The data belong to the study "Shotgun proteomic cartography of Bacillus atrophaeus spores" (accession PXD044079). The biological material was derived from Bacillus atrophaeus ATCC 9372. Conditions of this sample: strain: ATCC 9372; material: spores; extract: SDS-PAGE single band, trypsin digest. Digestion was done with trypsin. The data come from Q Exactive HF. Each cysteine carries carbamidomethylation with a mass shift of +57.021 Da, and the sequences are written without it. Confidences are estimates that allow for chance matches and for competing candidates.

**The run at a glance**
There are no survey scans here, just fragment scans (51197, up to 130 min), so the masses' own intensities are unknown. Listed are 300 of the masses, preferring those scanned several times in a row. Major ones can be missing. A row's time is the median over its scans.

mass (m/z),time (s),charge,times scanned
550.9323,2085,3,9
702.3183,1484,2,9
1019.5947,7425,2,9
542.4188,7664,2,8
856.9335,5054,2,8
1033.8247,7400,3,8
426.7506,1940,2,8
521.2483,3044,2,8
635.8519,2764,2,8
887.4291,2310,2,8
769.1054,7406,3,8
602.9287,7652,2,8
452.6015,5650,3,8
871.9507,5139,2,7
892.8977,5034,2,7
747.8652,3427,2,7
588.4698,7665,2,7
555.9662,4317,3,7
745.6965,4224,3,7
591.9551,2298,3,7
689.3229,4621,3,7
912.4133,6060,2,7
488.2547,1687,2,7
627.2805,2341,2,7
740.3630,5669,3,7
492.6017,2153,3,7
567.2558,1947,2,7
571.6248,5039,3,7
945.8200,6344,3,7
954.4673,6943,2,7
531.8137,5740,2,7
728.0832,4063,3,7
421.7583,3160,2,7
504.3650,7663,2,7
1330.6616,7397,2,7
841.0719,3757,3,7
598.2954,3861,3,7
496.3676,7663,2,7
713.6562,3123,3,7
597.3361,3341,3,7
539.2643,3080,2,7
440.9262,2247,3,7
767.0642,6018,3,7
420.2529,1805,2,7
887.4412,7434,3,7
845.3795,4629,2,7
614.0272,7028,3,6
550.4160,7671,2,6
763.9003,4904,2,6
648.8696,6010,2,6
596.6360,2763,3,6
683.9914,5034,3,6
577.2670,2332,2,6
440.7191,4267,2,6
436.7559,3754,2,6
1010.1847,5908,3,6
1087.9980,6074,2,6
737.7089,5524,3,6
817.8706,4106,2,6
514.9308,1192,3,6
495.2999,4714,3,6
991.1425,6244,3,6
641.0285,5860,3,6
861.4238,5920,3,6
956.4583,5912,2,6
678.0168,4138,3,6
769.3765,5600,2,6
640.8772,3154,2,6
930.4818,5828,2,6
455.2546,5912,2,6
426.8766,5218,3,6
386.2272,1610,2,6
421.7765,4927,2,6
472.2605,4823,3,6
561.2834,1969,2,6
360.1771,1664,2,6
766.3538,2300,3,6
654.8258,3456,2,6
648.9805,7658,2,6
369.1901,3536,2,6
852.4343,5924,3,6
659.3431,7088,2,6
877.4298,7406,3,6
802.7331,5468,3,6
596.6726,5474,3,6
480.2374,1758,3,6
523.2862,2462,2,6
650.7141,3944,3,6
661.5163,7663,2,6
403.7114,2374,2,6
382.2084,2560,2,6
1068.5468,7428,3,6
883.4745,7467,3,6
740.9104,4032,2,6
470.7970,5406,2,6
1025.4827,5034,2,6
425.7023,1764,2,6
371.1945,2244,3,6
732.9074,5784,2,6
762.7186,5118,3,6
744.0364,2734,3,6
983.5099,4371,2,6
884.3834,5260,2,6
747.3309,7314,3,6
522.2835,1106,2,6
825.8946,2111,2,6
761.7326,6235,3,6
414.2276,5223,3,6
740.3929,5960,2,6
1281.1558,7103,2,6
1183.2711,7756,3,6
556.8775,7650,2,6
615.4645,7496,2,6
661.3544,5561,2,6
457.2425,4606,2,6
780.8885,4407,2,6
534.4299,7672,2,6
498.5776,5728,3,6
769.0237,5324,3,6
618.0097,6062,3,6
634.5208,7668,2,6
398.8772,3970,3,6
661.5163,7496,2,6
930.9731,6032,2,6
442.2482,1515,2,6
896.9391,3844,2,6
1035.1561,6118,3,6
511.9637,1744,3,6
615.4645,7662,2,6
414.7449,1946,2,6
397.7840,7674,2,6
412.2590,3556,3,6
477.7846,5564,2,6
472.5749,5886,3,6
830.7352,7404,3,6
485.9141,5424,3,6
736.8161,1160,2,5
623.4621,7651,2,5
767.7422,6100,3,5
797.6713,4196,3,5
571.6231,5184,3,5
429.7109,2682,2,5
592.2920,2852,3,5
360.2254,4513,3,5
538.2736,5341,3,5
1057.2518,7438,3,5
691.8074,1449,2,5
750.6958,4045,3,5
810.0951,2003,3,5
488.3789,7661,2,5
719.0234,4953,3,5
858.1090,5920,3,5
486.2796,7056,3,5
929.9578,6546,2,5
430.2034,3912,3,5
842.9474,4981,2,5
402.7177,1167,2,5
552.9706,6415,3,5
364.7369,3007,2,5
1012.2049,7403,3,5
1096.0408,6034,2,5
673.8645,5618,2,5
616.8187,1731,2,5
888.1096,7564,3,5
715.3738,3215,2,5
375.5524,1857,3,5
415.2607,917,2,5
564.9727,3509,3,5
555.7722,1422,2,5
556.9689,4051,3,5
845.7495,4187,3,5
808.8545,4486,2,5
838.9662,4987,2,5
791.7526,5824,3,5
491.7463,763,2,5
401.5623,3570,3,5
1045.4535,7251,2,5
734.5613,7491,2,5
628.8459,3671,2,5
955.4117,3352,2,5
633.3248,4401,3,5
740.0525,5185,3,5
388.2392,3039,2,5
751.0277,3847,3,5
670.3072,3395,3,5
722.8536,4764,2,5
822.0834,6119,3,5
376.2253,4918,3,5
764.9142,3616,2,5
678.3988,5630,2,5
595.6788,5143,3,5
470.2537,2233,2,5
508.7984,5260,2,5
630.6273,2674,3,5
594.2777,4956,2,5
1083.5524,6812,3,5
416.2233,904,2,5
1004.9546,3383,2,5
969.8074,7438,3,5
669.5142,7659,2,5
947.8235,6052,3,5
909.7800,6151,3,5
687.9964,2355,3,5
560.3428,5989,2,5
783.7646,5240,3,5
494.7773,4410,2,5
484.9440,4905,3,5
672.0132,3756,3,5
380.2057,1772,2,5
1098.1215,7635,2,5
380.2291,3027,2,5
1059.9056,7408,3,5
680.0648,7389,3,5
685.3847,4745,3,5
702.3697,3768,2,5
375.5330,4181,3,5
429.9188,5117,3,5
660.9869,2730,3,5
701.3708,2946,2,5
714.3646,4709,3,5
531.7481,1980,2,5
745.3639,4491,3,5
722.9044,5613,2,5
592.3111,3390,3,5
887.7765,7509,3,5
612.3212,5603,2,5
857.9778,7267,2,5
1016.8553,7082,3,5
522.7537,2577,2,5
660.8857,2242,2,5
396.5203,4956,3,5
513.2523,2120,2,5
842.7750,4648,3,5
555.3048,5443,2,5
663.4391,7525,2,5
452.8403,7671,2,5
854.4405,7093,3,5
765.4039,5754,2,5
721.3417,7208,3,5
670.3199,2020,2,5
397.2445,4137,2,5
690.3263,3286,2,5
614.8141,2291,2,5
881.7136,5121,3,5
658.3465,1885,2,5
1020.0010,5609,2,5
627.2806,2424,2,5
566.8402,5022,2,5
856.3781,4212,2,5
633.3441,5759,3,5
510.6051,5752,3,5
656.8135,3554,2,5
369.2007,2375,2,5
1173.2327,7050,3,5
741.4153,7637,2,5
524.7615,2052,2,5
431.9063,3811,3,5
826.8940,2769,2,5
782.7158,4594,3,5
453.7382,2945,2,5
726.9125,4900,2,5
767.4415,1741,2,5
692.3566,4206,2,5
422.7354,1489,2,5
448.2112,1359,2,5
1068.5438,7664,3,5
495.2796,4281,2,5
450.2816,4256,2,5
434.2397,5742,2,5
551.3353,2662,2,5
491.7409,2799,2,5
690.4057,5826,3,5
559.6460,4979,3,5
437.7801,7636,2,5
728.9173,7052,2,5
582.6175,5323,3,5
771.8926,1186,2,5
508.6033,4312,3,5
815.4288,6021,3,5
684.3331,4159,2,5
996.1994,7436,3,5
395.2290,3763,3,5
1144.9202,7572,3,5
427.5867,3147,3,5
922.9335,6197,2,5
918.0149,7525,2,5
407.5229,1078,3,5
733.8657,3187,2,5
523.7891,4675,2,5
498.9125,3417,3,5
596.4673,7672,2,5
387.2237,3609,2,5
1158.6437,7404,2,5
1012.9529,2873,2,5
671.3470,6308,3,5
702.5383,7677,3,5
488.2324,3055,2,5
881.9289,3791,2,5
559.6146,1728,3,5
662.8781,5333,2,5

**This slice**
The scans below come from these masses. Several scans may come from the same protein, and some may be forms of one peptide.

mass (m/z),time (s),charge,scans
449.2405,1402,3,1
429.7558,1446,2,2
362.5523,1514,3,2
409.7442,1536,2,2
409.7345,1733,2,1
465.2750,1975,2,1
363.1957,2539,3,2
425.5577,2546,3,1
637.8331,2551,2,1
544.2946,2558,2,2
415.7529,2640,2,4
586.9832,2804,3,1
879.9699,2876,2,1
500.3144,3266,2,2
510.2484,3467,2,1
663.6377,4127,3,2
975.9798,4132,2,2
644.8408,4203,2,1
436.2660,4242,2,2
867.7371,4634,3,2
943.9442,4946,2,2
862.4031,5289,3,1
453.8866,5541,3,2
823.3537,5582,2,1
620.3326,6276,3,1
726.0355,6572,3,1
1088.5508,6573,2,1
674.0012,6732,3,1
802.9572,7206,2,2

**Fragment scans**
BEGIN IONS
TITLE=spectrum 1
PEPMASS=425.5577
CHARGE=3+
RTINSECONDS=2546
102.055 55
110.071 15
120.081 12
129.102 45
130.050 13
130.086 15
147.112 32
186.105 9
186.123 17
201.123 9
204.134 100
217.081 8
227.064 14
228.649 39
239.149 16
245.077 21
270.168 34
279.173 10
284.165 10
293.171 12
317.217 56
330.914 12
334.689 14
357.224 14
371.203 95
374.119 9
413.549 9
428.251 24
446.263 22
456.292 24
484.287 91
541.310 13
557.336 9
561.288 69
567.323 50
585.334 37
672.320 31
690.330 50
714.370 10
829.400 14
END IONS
What each peak is: Imm-E = 102.055; b2-NH3 2+ = 120.081; y1-H2O = 129.102; y1-NH3 = 130.086; y1 = 147.112; b3 2+ = 186.105; y2-H2O = 186.123; y2 = 204.134; int ED-CO = 217.081; int ED-H2O = 227.064; b2-NH3 = 239.149; int ED = 245.077; b5-H2O 2+ = 284.165; b5 2+ = 293.171; y3 = 317.217; b3 = 371.203; int EDE = 374.119; y4-H2O = 428.251; y4 = 446.263; a4 = 456.292; b4 = 484.287; a5 = 557.336; y5 = 561.288; b5-H2O = 567.323; b5 = 585.334; y6-H2O = 672.320; y6 = 690.330; b6 = 714.370; b7 = 829.400
Best hit: VRDLTEDELGK - secure
From: Small ribosomal subunit protein uS13 (rpsM, A0ABM5M3P9)

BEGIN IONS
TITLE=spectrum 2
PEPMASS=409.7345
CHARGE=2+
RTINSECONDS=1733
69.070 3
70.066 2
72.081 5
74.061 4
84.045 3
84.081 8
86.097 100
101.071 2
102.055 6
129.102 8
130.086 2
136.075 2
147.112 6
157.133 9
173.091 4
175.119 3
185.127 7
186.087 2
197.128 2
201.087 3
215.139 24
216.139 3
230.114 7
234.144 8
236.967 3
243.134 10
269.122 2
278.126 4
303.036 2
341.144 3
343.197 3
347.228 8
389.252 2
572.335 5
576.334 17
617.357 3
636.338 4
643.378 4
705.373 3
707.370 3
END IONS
What each peak is: Imm-T = 74.061; Imm-E-H2O = 84.045; Imm-K-NH3 = 84.081; Imm-L/I = 86.097; Imm-Q = 101.071; Imm-E = 102.055; y1-H2O = 129.102; y1-NH3 = 130.086; y1 = 147.112; a2 = 215.139; int TQ = 230.114; y2 = 234.144; b2 = 243.134; int TQL = 343.197; y3 = 347.228; y5 = 576.334; y6 = 705.373
Best hit: LETQLSK - secure
From: Acyl-CoA dehydrogenase (BATR1942_02810, A0ABM5LUK9)

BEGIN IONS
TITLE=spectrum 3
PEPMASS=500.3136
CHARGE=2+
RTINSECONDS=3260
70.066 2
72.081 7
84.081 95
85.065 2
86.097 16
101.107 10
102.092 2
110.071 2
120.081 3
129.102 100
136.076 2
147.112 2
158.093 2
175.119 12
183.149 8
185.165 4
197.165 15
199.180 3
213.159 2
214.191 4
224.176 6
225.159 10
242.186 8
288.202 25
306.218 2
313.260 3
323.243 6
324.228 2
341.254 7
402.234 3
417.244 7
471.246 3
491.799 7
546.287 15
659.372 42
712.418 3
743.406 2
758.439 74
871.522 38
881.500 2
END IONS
What each peak is: Imm-V = 72.081; Imm-K-NH3 = 84.081; Imm-L/I = 86.097; a1 = 101.107; y1-NH3 = 158.093; y1 = 175.119; int LV-CO = 185.165; int LV = 213.159; a2 = 214.191; b2-H2O = 224.176; b2-NH3 = 225.159; b2 = 242.186; y2 = 288.202; a3 = 313.260; b3-H2O = 323.243; b3-NH3 = 324.228; b3 = 341.254; y3 = 417.244; int VLEE = 471.246; parent-NH3 2+ = 491.799; y4 = 546.287; y5 = 659.372; b6 = 712.418; y6 = 758.439; y7 = 871.522
Best hit: KLVLEEIR - secure
From: Acyl-CoA dehydrogenase (BATR1942_02810, A0ABM5LUK9)

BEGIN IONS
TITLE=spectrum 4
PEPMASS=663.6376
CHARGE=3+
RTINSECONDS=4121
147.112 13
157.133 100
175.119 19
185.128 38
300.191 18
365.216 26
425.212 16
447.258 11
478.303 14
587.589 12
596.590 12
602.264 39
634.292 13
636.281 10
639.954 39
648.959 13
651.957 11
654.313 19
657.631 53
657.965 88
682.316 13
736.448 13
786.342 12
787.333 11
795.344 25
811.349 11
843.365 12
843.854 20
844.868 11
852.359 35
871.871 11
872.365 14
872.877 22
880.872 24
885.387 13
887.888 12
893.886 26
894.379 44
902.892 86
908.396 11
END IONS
What each peak is: a2 = 157.133; y1 = 175.119; b2 = 185.128; y3 = 425.212; y15 3+ = 602.264; y16 3+ = 639.954; parent-H2O 3+ = 657.631; parent-NH3 3+ = 657.965; y5 = 682.316; y13-H2O 2+ = 786.342; y13 2+ = 795.344; y14-H2O 2+ = 843.365; y14-NH3 2+ = 843.854; y14 2+ = 852.359; y15-H2O 2+ = 893.886; y15-NH3 2+ = 894.379; y15 2+ = 902.892
Best hit: ALTNSGINIQQEQEYSR + a calcium ion in place of two protons (+37.947 Da) (site open) - uncertain
From: Acyl-CoA dehydrogenase (BATR1942_02810, A0ABM5LUK9), if the peptide is right

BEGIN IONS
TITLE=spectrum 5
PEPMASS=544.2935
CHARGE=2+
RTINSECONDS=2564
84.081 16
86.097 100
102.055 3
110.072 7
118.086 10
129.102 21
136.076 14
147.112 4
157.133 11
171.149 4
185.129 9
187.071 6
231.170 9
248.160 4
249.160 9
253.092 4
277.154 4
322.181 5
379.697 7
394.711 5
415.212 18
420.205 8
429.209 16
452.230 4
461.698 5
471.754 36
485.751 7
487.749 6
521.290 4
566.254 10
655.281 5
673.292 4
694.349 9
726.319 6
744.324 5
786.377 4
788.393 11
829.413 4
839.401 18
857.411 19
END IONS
What each peak is: Imm-K-NH3 = 84.081; Imm-L/I = 86.097; Imm-E = 102.055; Imm-H = 110.072; y1 = 118.086; Imm-Y = 136.076; a2 = 157.133; b2 = 185.129; int AD = 187.071; y2 = 231.170; int YI-CO = 249.160; int DH = 253.092; int YI = 277.154; b7-H2O 2+ = 420.205; b7 2+ = 429.209; y7 2+ = 452.230; b8 2+ = 485.751; y8 2+ = 487.749; b5 = 566.254; b6 = 694.349; a7 = 829.413; b7-H2O = 839.401; b7 = 857.411
Best hit: IADHEKYIV - secure
From: Acyl-CoA dehydrogenase (BATR1942_02810, A0ABM5LUK9)

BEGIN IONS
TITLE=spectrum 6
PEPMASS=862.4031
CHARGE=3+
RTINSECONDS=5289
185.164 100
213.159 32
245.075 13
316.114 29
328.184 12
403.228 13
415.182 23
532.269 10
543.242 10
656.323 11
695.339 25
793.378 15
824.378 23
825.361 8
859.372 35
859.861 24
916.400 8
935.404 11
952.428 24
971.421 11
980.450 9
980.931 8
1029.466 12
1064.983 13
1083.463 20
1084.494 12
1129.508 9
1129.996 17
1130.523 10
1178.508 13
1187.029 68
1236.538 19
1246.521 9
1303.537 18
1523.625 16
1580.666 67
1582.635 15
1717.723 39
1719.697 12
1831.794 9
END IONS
What each peak is: a2 = 185.164; b2 = 213.159; int DE = 245.075; int DEA = 316.114; b3 = 328.184; y3 = 403.228; int VDEA = 415.182; y4 = 532.269; y5 = 695.339; y6 = 824.378; y14 2+ = 859.372; y7-NH3 = 935.404; y7 = 952.428; y16-NH3 2+ = 971.421; y17 2+ = 1029.466; y18 2+ = 1064.983; y8 = 1083.463; y19 2+ = 1129.508; y20-NH3 2+ = 1178.508; y20 2+ = 1187.029; y21 2+ = 1236.538; y9 = 1246.521; y10 = 1303.537; y12 = 1523.625; y13 = 1580.666; y14 = 1717.723
Best hit: IVDEAVQIHGGYGYMQEYEVER - secure
From: Acyl-CoA dehydrogenase (BATR1942_02810, A0ABM5LUK9)

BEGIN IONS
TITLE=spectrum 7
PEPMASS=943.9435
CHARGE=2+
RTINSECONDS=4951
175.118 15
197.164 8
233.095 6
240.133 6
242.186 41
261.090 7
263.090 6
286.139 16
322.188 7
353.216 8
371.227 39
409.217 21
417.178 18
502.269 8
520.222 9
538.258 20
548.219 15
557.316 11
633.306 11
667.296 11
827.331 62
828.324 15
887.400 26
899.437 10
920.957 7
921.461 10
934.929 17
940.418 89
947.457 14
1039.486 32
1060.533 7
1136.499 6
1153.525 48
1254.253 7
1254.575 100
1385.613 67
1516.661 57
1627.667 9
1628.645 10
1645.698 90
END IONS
What each peak is: y1 = 175.118; int MT = 233.095; b2 = 242.186; int EM = 261.090; int MM = 263.090; y2 = 322.188; b3-H2O = 353.216; b3 = 371.227; y3 = 409.217; b4 = 502.269; int KEMM = 520.222; y4 = 538.258; b5 = 633.306; y5 = 667.296; y6 = 827.331; y14 2+ = 887.400; parent-H2O 2+ = 934.929; y7 = 940.418; b8 = 947.457; y8 = 1039.486; y9-NH3 = 1136.499; y9 = 1153.525; y10 = 1254.575; y11 = 1385.613; y12 = 1516.661; y13-H2O = 1627.667; y13 = 1645.698
Best hit: LKEMMTNVICEESFR - secure
From: Acyl-CoA dehydrogenase (BATR1942_02810, A0ABM5LUK9)

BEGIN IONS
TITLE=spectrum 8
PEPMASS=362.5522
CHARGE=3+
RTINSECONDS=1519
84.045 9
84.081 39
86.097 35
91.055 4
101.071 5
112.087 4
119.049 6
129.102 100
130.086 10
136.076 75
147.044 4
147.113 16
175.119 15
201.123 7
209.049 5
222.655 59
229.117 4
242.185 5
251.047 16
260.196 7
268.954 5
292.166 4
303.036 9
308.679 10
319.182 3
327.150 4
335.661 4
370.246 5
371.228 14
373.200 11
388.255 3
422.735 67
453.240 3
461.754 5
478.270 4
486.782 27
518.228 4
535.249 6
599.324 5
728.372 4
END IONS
What each peak is: Imm-E-H2O = 84.045; Imm-K-NH3 = 84.081; Imm-L/I = 86.097; Imm-R-NH3 = 112.087; y1 = 175.119; y3 2+ = 222.655; b2 = 242.185; y5 2+ = 308.679; y6 2+ = 373.200; y7 2+ = 422.735; y8-NH3 2+ = 478.270; y8 2+ = 486.782; y5-NH3 = 599.324; y6-NH3 = 728.372
Best hit: LKVEGDLRR - secure
From: Small ribosomal subunit protein uS13 (rpsM, A0ABM5M3P9)

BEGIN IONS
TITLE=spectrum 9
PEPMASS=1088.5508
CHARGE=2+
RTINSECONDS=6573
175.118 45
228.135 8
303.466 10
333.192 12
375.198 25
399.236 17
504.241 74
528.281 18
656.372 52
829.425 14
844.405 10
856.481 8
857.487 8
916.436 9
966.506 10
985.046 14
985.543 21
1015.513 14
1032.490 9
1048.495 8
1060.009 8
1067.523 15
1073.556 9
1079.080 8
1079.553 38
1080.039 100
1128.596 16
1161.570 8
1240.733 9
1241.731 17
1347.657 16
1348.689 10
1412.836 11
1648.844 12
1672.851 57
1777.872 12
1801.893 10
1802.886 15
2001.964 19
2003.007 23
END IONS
What each peak is: y1 = 175.118; y3 = 375.198; b3 = 399.236; y4 = 504.241; b4 = 528.281; b7 = 829.425; b9 = 1015.513; y10 = 1048.495; parent-H2O 2+ = 1079.553; parent-NH3 2+ = 1080.039; b10 = 1128.596; y11 = 1161.570; y13 = 1347.657; y16 = 1648.844; b16 = 1672.851; y17 = 1777.872; b17 = 1801.893; b17 13C = 1802.886; b19 = 2001.964
Best hit: RIEEMAVSVLSGVVSDEAER - probable
From: Acyl-CoA dehydrogenase (BATR1942_02810, A0ABM5LUK9)

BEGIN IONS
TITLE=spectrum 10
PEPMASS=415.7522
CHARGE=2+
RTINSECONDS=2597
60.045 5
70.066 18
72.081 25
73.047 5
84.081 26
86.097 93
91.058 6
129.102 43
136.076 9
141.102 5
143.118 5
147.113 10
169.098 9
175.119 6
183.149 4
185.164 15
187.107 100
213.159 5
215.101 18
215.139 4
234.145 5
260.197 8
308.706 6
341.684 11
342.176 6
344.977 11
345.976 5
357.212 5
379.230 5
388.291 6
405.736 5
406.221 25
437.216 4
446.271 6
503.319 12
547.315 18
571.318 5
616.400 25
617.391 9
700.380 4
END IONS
What each peak is: Imm-V = 72.081; Imm-K-NH3 = 84.081; Imm-L/I = 86.097; y1-H2O = 129.102; y1 = 147.113; int VI-CO = 185.164; a2 = 187.107; int VI = 213.159; b2 = 215.101; y2 = 260.197; y5 2+ = 308.706; int IDK = 357.212; y3 = 388.291; y4 = 503.319; y5 = 616.400
Best hit: DVIDKLK - secure
From: Small ribosomal subunit protein uS13 (rpsM, A0ABM5M3P9)

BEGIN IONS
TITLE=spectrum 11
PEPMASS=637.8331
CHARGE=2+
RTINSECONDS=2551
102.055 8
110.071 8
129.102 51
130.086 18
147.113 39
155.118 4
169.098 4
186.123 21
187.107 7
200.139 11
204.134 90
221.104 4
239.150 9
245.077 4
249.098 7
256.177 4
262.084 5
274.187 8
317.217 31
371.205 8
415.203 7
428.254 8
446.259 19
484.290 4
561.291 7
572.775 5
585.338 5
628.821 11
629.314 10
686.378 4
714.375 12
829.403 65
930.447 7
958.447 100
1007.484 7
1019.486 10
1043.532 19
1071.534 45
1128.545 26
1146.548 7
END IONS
Same neutral mass as scan 1, in a different charge state and at about the same time. Recurring here: scan 1's b5, b6, b7, y1, y2, y3, y4 and y5.
What each peak is: Imm-E = 102.055; y1-H2O = 129.102; y1-NH3 = 130.086; y1 = 147.113; y2-H2O = 186.123; y2-NH3 = 187.107; y2 = 204.134; b2-NH3 = 239.150; int ED = 245.077; b2 = 256.177; y3 = 317.217; b3 = 371.205; b7 2+ = 415.203; y4-H2O = 428.254; y4 = 446.259; b4 = 484.290; y5 = 561.291; b5 = 585.338; parent-H2O 2+ = 628.821; parent-NH3 2+ = 629.314; a6 = 686.378; b6 = 714.375; b7 = 829.403; a8 = 930.447; b8 = 958.447; y9 = 1019.486; a9 = 1043.532; b9 = 1071.534; b10 = 1128.545
Best hit: VRDLTEDELGK - secure
From: Small ribosomal subunit protein uS13 (rpsM, A0ABM5M3P9)

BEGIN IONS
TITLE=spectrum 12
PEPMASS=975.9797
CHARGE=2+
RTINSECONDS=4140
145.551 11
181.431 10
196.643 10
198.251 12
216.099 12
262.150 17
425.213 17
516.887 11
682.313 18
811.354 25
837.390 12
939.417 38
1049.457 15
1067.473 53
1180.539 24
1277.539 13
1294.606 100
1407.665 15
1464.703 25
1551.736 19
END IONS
What each peak is: int TN = 216.099; y2 = 262.150; y3 = 425.213; y5 = 682.313; y6 = 811.354; y7 = 939.417; y8-H2O = 1049.457; y8 = 1067.473; y10 = 1294.606; y12 = 1464.703; y13 = 1551.736
Best hit: ALTNSGINIQQEQEYSR - secure
From: Acyl-CoA dehydrogenase (BATR1942_02810, A0ABM5LUK9)

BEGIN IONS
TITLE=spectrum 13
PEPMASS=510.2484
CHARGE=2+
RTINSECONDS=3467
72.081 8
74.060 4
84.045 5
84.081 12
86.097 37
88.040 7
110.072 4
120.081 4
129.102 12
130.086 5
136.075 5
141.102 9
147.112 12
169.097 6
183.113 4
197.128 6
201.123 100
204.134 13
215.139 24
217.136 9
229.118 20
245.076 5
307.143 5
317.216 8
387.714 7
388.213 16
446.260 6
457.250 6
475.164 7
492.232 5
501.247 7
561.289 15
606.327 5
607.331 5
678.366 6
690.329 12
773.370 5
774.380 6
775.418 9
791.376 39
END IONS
Relative to scan 1, the neutral mass is about 255.17 Da lighter. Shared peaks include scan 1's y1, y2, y3, y4, y5 and y6. Shifted by that mass: scan 1's b4 to 229.118 (b2 here).
What each peak is: Imm-T = 74.060; Imm-E-H2O = 84.045; Imm-K-NH3 = 84.081; Imm-L/I = 86.097; a1 = 88.040; y1-H2O = 129.102; y1-NH3 = 130.086; y1 = 147.112; int LT-H2O = 197.128; a2 = 201.123; y2 = 204.134; int LT = 215.139; b2 = 229.118; int ED = 245.076; y3 = 317.216; y4 = 446.260; int TEDE = 475.164; y5 = 561.289; y6 = 690.329; y7-H2O = 773.370; y7 = 791.376
Best hit: DLTEDELGK - secure
From: Small ribosomal subunit protein uS13 (rpsM, A0ABM5M3P9)

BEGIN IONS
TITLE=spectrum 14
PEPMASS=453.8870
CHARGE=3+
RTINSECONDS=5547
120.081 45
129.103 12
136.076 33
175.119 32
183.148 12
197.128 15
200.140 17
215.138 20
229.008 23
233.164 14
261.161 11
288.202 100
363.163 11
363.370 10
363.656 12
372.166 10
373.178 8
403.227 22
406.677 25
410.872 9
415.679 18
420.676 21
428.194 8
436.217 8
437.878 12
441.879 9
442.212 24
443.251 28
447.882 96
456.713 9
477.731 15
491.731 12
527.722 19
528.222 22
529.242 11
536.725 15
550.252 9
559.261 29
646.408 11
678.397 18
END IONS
What each peak is: Imm-Y = 136.076; y1 = 175.119; a2 = 215.138; y2 = 288.202; y9 3+ = 373.178; y3 = 403.227; y10 3+ = 410.872; y7 2+ = 428.194; parent-H2O 3+ = 447.882; y8 2+ = 477.731; y9-H2O 2+ = 550.252; y9 2+ = 559.261
Best hit: EIYVVESVDIR plus a calcium ion in place of two protons (+37.947 Da), site not determined - probable
From: Acyl-CoA dehydrogenase (BATR1942_02810, A0ABM5LUK9)

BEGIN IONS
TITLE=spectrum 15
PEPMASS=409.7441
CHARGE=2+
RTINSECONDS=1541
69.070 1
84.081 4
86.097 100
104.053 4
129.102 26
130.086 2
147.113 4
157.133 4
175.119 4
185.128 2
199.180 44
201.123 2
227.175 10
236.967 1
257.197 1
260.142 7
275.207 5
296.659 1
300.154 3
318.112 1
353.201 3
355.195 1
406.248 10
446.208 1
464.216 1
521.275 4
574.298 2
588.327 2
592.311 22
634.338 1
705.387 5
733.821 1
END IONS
What each peak is: Imm-K-NH3 = 84.081; Imm-L/I = 86.097; Imm-M = 104.053; y1-H2O = 129.102; y1-NH3 = 130.086; y1 = 147.113; int LA-CO = 157.133; int LA = 185.128; a2 = 199.180; b2 = 227.175; y2-H2O = 257.197; int MK = 260.142; y2 = 275.207; y5 2+ = 296.659; int LAD = 300.154; int ADM = 318.112; y6 2+ = 353.201; y3 = 406.248; int ADMK = 446.208; y4 = 521.275; y5-H2O = 574.298; y5 = 592.311
Best hit: LLADMKK - secure
From: Acyl-CoA dehydrogenase (BATR1942_02810, A0ABM5LUK9)

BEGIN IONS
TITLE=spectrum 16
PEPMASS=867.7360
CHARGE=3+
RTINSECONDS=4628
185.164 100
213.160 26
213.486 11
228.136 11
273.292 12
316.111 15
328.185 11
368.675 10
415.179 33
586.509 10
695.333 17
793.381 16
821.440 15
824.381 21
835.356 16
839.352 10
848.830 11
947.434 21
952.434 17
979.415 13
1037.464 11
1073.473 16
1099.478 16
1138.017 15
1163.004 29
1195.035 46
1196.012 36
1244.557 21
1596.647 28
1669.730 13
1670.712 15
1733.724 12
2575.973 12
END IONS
Compared with scan 6, the neutral mass is about 16.00 Da heavier. Recurring here: scan 6's b2, b3, y5, y6 and y7. Shifted by that mass, divided by the ion's charge: scan 6's y8 to 1099.478, y13 to 1596.647, y14 to 1733.724, y17 2+ to 1037.464, y20 2+ to 1195.035.
What each peak is: a2 = 185.164; b2 = 213.160; int VQ = 228.136; int DEA = 316.111; b3 = 328.185; int VDEA = 415.179; y5 = 695.333; y6 = 824.381; y7 = 952.434; y16-NH3 2+ = 979.415; y17 2+ = 1037.464; y8 = 1099.478; y20 2+ = 1195.035; y21 2+ = 1244.557; y13 = 1596.647; y14-CH4SO = 1669.730; y14 = 1733.724
Best hit: IVDEAVQIHGGYGYM[+15.9949]QEYEVER - probable
From: Acyl-CoA dehydrogenase (BATR1942_02810, A0ABM5LUK9)

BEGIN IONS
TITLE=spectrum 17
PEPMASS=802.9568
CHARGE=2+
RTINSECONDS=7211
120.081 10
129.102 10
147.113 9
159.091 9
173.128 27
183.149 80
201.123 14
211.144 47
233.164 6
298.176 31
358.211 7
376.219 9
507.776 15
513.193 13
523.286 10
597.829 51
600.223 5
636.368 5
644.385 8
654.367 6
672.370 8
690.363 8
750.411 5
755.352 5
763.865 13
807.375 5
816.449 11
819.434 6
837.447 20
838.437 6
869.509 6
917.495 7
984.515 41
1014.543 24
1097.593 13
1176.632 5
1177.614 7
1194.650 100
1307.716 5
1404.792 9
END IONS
What each peak is: Imm-F = 120.081; y1-H2O = 129.102; y1 = 147.113; a2 = 173.128; int LP-CO = 183.149; b2 = 201.123; int LP = 211.144; b3 = 298.176; y3-H2O = 358.211; y3 = 376.219; y4 = 523.286; y10 2+ = 597.829; y5 = 636.368; y11 2+ = 654.367; int PLFSNL = 672.370; y6 = 750.411; y7-H2O = 819.434; y7 = 837.447; y8 = 984.515; y9 = 1097.593; y10-H2O = 1176.632; y10-NH3 = 1177.614; y10 = 1194.650; y12 = 1404.792
Best hit: SLPLPLFSNLFTQK - secure
From: Acyl-CoA dehydrogenase (BATR1942_02810, A0ABM5LUK9)

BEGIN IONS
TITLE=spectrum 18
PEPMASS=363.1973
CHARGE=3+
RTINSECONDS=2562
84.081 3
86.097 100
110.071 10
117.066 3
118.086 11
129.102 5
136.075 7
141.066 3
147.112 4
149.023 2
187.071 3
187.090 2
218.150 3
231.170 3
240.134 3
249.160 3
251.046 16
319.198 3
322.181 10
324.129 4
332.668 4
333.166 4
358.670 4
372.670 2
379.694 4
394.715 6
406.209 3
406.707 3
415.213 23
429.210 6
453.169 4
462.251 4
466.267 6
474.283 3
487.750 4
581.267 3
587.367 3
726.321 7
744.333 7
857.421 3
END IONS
Same neutral mass as scan 5, in a different charge state and at about the same time. Shared peaks include that scan's b7, b7 2+, y1, y2 and y8 2+.
What each peak is: Imm-K-NH3 = 84.081; Imm-L/I = 86.097; Imm-H = 110.071; y1 = 118.086; Imm-Y = 136.075; int AD = 187.071; y2 = 231.170; int ADH = 324.129; y6 2+ = 394.715; b7 2+ = 429.210; int ADHE = 453.169; y8 2+ = 487.750; b7 = 857.421
Best hit: IADHEKYIV - probable
From: Acyl-CoA dehydrogenase (BATR1942_02810, A0ABM5LUK9)

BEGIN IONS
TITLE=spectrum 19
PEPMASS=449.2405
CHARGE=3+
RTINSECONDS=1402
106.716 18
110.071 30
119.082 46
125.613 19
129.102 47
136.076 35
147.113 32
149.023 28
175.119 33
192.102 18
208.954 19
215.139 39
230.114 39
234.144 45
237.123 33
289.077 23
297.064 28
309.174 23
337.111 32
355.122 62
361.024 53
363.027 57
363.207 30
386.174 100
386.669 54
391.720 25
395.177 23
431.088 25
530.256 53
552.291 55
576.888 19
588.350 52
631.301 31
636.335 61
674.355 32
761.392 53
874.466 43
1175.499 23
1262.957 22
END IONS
Relative to scan 2, the neutral mass is about 527.25 Da heavier. Moved by the same mass: scan 2's y1 to 674.355 (y5 here), y2 to 761.392 (y6 here), y3 to 874.466 (y7 here).
What each peak is: y1 = 175.119; a2 = 215.139; b7-H2O 2+ = 391.720; y9 2+ = 552.291; y5 = 674.355; y6 = 761.392; y7 = 874.466
Best hit: LETQLSKQENR - secure
From: Acyl-CoA dehydrogenase (BATR1942_02810, A0ABM5LUK9)

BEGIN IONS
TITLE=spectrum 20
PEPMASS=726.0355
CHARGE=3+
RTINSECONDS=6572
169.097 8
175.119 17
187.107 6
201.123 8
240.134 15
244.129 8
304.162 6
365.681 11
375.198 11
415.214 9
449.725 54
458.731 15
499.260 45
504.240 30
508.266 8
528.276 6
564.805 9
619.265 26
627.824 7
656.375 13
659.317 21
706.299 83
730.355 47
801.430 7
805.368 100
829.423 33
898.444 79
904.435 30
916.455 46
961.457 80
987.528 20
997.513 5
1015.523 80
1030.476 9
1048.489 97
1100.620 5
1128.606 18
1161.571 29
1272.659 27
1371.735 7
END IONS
Same neutral mass as scan 9, at another charge and at about the same time. Shared peaks include that scan's b7, b9, b10, y1, y3, y4, y10 and y11.
What each peak is: int VS-H2O = 169.097; y1 = 175.119; int VS = 187.107; int LS = 201.123; int SGV = 244.129; y2 = 304.162; b6 2+ = 365.681; y3 = 375.198; b7 2+ = 415.214; b8-H2O 2+ = 449.725; b8 2+ = 458.731; b9-H2O 2+ = 499.260; y4 = 504.240; b9 2+ = 508.266; b4 = 528.276; b10 2+ = 564.805; y5 = 619.265; b12-H2O 2+ = 627.824; b5 = 659.317; y6 = 706.299; b6 = 730.355; a7 = 801.430; y7 = 805.368; b7 = 829.423; b8-H2O = 898.444; y8 = 904.435; b8 = 916.455; y9 = 961.457; a9 = 987.528; b9-H2O = 997.513; b9 = 1015.523; y10-H2O = 1030.476; y10 = 1048.489; b10 = 1128.606; y11 = 1161.571; b12 = 1272.659; b13 = 1371.735
Best hit: RIEEMAVSVLSGVVSDEAER - secure
From: Acyl-CoA dehydrogenase (BATR1942_02810, A0ABM5LUK9)

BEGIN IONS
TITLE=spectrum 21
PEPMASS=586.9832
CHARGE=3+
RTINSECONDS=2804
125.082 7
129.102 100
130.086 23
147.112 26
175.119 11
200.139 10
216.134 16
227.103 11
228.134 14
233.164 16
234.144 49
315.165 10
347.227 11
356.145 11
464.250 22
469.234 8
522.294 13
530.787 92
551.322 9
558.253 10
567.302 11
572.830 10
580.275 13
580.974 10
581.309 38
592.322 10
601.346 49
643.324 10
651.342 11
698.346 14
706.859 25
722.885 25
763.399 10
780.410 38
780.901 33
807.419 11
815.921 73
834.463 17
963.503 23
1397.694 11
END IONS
Against scan 2, this peptide measures about 940.47 Da heavier. Shared peaks include scan 2's y1, y2 and y3.
What each peak is: y1-H2O = 129.102; y1-NH3 = 130.086; y1 = 147.112; b2 = 200.139; y2-H2O = 216.134; int GGI = 228.134; y2 = 234.144; b3 = 315.165; y3 = 347.227; b5 = 558.253; parent-H2O 3+ = 580.974; parent-NH3 3+ = 581.309; y11 2+ = 601.346; b13-NH3 2+ = 698.346; b13 2+ = 706.859; y13 2+ = 722.885; b14 2+ = 763.399; y14 2+ = 780.410; y15 2+ = 815.921
Best hit: KADQN[+0.9840]GGIRLETQLSK - probable
From: Acyl-CoA dehydrogenase (BATR1942_02810, A0ABM5LUK9)

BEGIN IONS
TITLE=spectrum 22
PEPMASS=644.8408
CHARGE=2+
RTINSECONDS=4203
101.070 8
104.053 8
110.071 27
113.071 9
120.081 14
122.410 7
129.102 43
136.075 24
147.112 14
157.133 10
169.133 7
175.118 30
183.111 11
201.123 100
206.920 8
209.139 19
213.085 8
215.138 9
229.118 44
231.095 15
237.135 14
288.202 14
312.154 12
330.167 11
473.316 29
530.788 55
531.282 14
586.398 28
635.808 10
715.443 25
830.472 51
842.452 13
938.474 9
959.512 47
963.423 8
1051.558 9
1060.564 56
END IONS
Compared with scan 13, this peptide measures about 269.18 Da heavier. Shared peaks include scan 13's b2. Moved by the same mass: that scan's y2 to 473.316 (y4 here), y3 to 586.398 (y5 here), y4 to 715.443 (y6 here), y5 to 830.472 (y7 here), y6 to 959.512 (y8 here).
What each peak is: y1 = 175.118; a2 = 201.123; int TE-H2O = 213.085; int LT = 215.138; b2 = 229.118; int TE = 231.095; y2 = 288.202; b3-H2O = 312.154; b3 = 330.167; y4 = 473.316; y9 2+ = 530.788; y5 = 586.398; y6 = 715.443; y7 = 830.472; y8 = 959.512; y9 = 1060.564
Best hit: DLTEDELGKIR - secure
From: Small ribosomal subunit protein uS13 (rpsM, A0ABM5M3P9)

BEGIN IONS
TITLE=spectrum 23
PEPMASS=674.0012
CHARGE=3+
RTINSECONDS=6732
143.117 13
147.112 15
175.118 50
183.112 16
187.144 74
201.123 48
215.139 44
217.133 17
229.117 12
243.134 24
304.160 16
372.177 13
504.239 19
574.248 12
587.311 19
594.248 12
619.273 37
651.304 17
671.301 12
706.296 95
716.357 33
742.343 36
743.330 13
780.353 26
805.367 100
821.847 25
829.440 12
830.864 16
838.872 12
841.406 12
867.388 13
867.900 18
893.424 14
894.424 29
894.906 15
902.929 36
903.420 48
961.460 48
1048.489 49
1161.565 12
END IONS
Relative to scan 20, this peptide measures about 156.10 Da lighter. Shared peaks include that scan's y2, y4, y5, y6, y7, y9, y10 and y11. Moved by the same mass: that scan's b4 to 372.177 (b3 here), b6 to 574.248 (b5 here).
What each peak is: y1 = 175.118; int LS-H2O = 183.112; int LS = 201.123; a2 = 215.139; b2 = 243.134; y2 = 304.160; b3 = 372.177; y4 = 504.239; b5 = 574.248; y5 = 619.273; y6 = 706.296; b7-H2O = 742.343; y7 = 805.367; b8-H2O = 841.406; y9 = 961.460; y10 = 1048.489; y11 = 1161.565
Best hit: IEEMAVSVLSGVVSDEAER - secure
From: Acyl-CoA dehydrogenase (BATR1942_02810, A0ABM5LUK9)

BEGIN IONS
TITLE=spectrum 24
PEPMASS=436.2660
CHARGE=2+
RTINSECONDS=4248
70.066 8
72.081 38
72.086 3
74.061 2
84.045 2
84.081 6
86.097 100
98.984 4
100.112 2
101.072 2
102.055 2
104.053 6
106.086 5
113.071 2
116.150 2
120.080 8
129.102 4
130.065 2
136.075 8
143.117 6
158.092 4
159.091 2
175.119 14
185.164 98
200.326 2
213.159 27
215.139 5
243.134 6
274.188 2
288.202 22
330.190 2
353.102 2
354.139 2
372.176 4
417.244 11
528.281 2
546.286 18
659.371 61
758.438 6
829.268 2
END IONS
Relative to scan 3, this peptide measures about 128.10 Da lighter. The peaks in common include that scan's y1, y2, y3, y4, y5 and y6. Shifted by that mass: that scan's b3 to 213.159 (b2 here).
What each peak is: Imm-V = 72.081; Imm-E-H2O = 84.045; Imm-L/I = 86.097; Imm-E = 102.055; y1-NH3 = 158.092; y1 = 175.119; a2 = 185.164; b2 = 213.159; int LE-CO = 215.139; int LE = 243.134; y2 = 288.202; y5 2+ = 330.190; int LEE = 372.176; y3 = 417.244; y4-H2O = 528.281; y4 = 546.286; y5 = 659.371; y6 = 758.438
Best hit: LVLEEIR - secure
From: Acyl-CoA dehydrogenase (BATR1942_02810, A0ABM5LUK9)

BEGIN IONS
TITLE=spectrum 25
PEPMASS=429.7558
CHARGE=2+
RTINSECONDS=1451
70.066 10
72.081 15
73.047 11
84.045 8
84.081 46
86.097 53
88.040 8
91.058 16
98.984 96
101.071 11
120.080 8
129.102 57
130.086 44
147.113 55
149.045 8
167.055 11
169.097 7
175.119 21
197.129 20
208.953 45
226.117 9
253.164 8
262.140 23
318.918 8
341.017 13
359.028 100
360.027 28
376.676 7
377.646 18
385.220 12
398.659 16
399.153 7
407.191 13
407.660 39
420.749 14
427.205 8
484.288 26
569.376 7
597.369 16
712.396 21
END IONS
What each peak is: Imm-V = 72.081; Imm-K-NH3 = 84.081; Imm-L/I = 86.097; Imm-D = 88.040; y1-H2O = 129.102; y1-NH3 = 130.086; y1 = 147.113; b2-NH3 = 253.164; y2 = 262.140; b3 = 385.220; parent-H2O 2+ = 420.749; b4 = 484.288; a5 = 569.376; b5 = 597.369; b6 = 712.396
Best hit: IRDVIDK - probable
From: Small ribosomal subunit protein uS13 (rpsM, A0ABM5M3P9)

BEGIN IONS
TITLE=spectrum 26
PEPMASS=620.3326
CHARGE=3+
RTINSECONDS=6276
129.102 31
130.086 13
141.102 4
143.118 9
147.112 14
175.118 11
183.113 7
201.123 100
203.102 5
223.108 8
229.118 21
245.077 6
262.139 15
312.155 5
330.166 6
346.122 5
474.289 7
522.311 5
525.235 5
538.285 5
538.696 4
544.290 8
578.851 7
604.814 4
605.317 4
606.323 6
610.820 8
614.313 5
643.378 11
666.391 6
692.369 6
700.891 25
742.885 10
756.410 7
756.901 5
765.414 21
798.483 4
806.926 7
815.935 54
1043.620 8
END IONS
Relative to scan 22, the neutral mass is about 570.31 Da heavier. Recurring here: that scan's b2 and b3. Moved by the same mass, divided by the ion's charge: scan 22's y4 to 1043.620 (y9 here), y9 2+ to 815.935 (y14 2+ here).
What each peak is: y1-H2O = 129.102; y1-NH3 = 130.086; y1 = 147.112; a2 = 201.123; b2 = 229.118; int ED = 245.077; y2 = 262.139; b3-H2O = 312.155; b3 = 330.166; int TED = 346.122; y4 = 474.289; y9 2+ = 522.311; y14 3+ = 544.290; y10 2+ = 578.851; y11 2+ = 643.378; y12-NH3 2+ = 692.369; y12 2+ = 700.891; b13 2+ = 742.885; y13-H2O 2+ = 756.410; y13-NH3 2+ = 756.901; y13 2+ = 765.414; y14-H2O 2+ = 806.926; y14 2+ = 815.935; y9 = 1043.620
Best hit: DLTEDELGKIRDVIDK - secure
From: Small ribosomal subunit protein uS13 (rpsM, A0ABM5M3P9)

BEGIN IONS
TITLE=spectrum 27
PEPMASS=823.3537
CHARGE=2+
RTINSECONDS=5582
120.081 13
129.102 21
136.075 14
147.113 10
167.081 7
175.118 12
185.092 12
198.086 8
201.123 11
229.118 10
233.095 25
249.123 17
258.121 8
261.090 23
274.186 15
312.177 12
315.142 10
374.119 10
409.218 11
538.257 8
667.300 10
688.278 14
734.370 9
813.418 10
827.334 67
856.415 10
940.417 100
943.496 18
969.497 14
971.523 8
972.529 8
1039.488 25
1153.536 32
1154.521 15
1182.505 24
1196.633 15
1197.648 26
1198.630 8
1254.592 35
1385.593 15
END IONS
Compared with scan 7, the neutral mass is about 241.18 Da lighter. The peaks in common include scan 7's y3, y4, y5, y6, y7, y8, y9 and y10. Moved by the same mass: that scan's b4 to 261.090 (b2 here).
What each peak is: Imm-F = 120.081; y1 = 175.118; a2 = 233.095; b2 = 261.090; b3-H2O = 374.119; y3 = 409.218; y4 = 538.257; y5 = 667.300; b6-H2O = 688.278; y6 = 827.334; y7 = 940.417; y8 = 1039.488; y9 = 1153.536; y10 = 1254.592
Best hit: EMMTNVICEESFR - secure
From: Acyl-CoA dehydrogenase (BATR1942_02810, A0ABM5LUK9)

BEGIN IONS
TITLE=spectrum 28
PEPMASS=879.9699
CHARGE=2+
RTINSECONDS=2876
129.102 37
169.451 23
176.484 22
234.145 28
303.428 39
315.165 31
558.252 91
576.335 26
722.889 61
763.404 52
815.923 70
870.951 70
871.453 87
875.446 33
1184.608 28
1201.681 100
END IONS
The same neutral mass as scan 21, at another charge. Shared peaks include scan 21's b3, b5, b14 2+, y2, y13 2+ and y15 2+.
What each peak is: y1-H2O = 129.102; y2 = 234.145; b3 = 315.165; b5 = 558.252; y5 = 576.335; y13 2+ = 722.889; b14 2+ = 763.404; y15 2+ = 815.923; parent-NH3 2+ = 871.453; y11 = 1201.681
Best hit: KADQN[+0.9840]GGIRLETQLSK - probable
From: Acyl-CoA dehydrogenase (BATR1942_02810, A0ABM5LUK9)

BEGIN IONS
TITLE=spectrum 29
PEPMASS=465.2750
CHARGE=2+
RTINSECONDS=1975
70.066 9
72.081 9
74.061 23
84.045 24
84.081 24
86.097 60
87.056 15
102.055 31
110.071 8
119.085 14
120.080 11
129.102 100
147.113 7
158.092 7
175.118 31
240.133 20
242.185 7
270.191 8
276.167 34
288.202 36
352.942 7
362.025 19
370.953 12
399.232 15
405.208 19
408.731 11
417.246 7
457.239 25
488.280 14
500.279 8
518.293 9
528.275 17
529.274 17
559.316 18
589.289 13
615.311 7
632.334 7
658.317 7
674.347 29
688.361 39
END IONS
Compared with scan 8, the neutral mass is about 156.10 Da lighter. Recurring here: that scan's b2 and y1. Moved by the same mass, divided by the ion's charge: that scan's y8 2+ to 408.731 (y7 2+ here).
What each peak is: Imm-V = 72.081; Imm-E-H2O = 84.045; Imm-K-NH3 = 84.081; Imm-L/I = 86.097; Imm-E = 102.055; y1-NH3 = 158.092; y1 = 175.118; b2 = 242.185; y2 = 288.202; y7 2+ = 408.731; y5 = 589.289; y6 = 688.361
Best hit: LKVEGDLR - secure
From: Small ribosomal subunit protein uS13 (rpsM, A0ABM5M3P9)
Probable co-eluting peptide: RIEEETNLETR, 3+, precursor 463.90. Ions: b2 = 270.191; y2 = 276.167; b3 = 399.232; y3 = 405.208; y4 = 518.293; b4 = 528.275; y5 = 632.334

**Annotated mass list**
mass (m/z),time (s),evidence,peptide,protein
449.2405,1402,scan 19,LETQLSKQENR,Acyl-CoA dehydrogenase (A0ABM5LUK9)
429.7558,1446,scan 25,IRDVIDK,rpsM
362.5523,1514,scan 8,LKVEGDLRR,rpsM
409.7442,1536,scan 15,LLADMKK,Acyl-CoA dehydrogenase (A0ABM5LUK9)
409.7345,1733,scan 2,LETQLSK,Acyl-CoA dehydrogenase (A0ABM5LUK9)
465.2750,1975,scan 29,LKVEGDLR,rpsM
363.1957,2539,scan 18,IADHEKYIV,Acyl-CoA dehydrogenase (A0ABM5LUK9)
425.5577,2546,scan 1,VRDLTEDELGK,rpsM
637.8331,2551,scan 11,VRDLTEDELGK,rpsM
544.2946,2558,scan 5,IADHEKYIV,Acyl-CoA dehydrogenase (A0ABM5LUK9)
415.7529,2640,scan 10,DVIDKLK,rpsM
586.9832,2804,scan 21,KADQN[+0.9840]GGIRLETQLSK,Acyl-CoA dehydrogenase (A0ABM5LUK9)
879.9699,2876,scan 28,KADQN[+0.9840]GGIRLETQLSK,Acyl-CoA dehydrogenase (A0ABM5LUK9)
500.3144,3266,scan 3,KLVLEEIR,Acyl-CoA dehydrogenase (A0ABM5LUK9)
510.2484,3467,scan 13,DLTEDELGK,rpsM
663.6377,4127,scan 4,ALTNSGINIQQEQEYSR with a calcium ion in place of two protons (+37.947 Da) (unlocalised) (only a guess),"Acyl-CoA dehydrogenase (A0ABM5LUK9), if the peptide is right"
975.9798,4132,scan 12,ALTNSGINIQQEQEYSR,Acyl-CoA dehydrogenase (A0ABM5LUK9)
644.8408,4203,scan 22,DLTEDELGKIR,rpsM
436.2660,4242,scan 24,LVLEEIR,Acyl-CoA dehydrogenase (A0ABM5LUK9)
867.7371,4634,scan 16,IVDEAVQIHGGYGYM[+15.9949]QEYEVER,Acyl-CoA dehydrogenase (A0ABM5LUK9)
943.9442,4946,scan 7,LKEMMTNVICEESFR,Acyl-CoA dehydrogenase (A0ABM5LUK9)
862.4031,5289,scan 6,IVDEAVQIHGGYGYMQEYEVER,Acyl-CoA dehydrogenase (A0ABM5LUK9)
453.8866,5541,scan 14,"EIYVVESVDIR, carrying a calcium ion in place of two protons (+37.947 Da) at an undetermined site",Acyl-CoA dehydrogenase (A0ABM5LUK9)
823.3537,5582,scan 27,EMMTNVICEESFR,Acyl-CoA dehydrogenase (A0ABM5LUK9)
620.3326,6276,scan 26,DLTEDELGKIRDVIDK,rpsM
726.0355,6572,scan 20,RIEEMAVSVLSGVVSDEAER,Acyl-CoA dehydrogenase (A0ABM5LUK9)
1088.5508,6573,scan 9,RIEEMAVSVLSGVVSDEAER,Acyl-CoA dehydrogenase (A0ABM5LUK9)
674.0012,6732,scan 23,IEEMAVSVLSGVVSDEAER,Acyl-CoA dehydrogenase (A0ABM5LUK9)
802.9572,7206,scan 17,SLPLPLFSNLFTQK,Acyl-CoA dehydrogenase (A0ABM5LUK9)

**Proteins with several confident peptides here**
- Scans 1, 8, 10, 11, 13, 22, 25, 26 and 29: 8 peptides of Small ribosomal subunit protein uS13 (rpsM, A0ABM5M3P9). These scans cover residues 45-71 of its 121 residues.
- Scans 2, 3, 5, 6, 7, 9, 12, 14, 15, 16, 17, 18, 19, 20, 21, 23, 24, 27 and 28: 15 peptides of Acyl-CoA dehydrogenase (BATR1942_02810, A0ABM5LUK9). These scans cover residues 364-385, 414-433, 451-485, 500-556 and 563-571 of its 571 residues. Scan 4 may belong here too.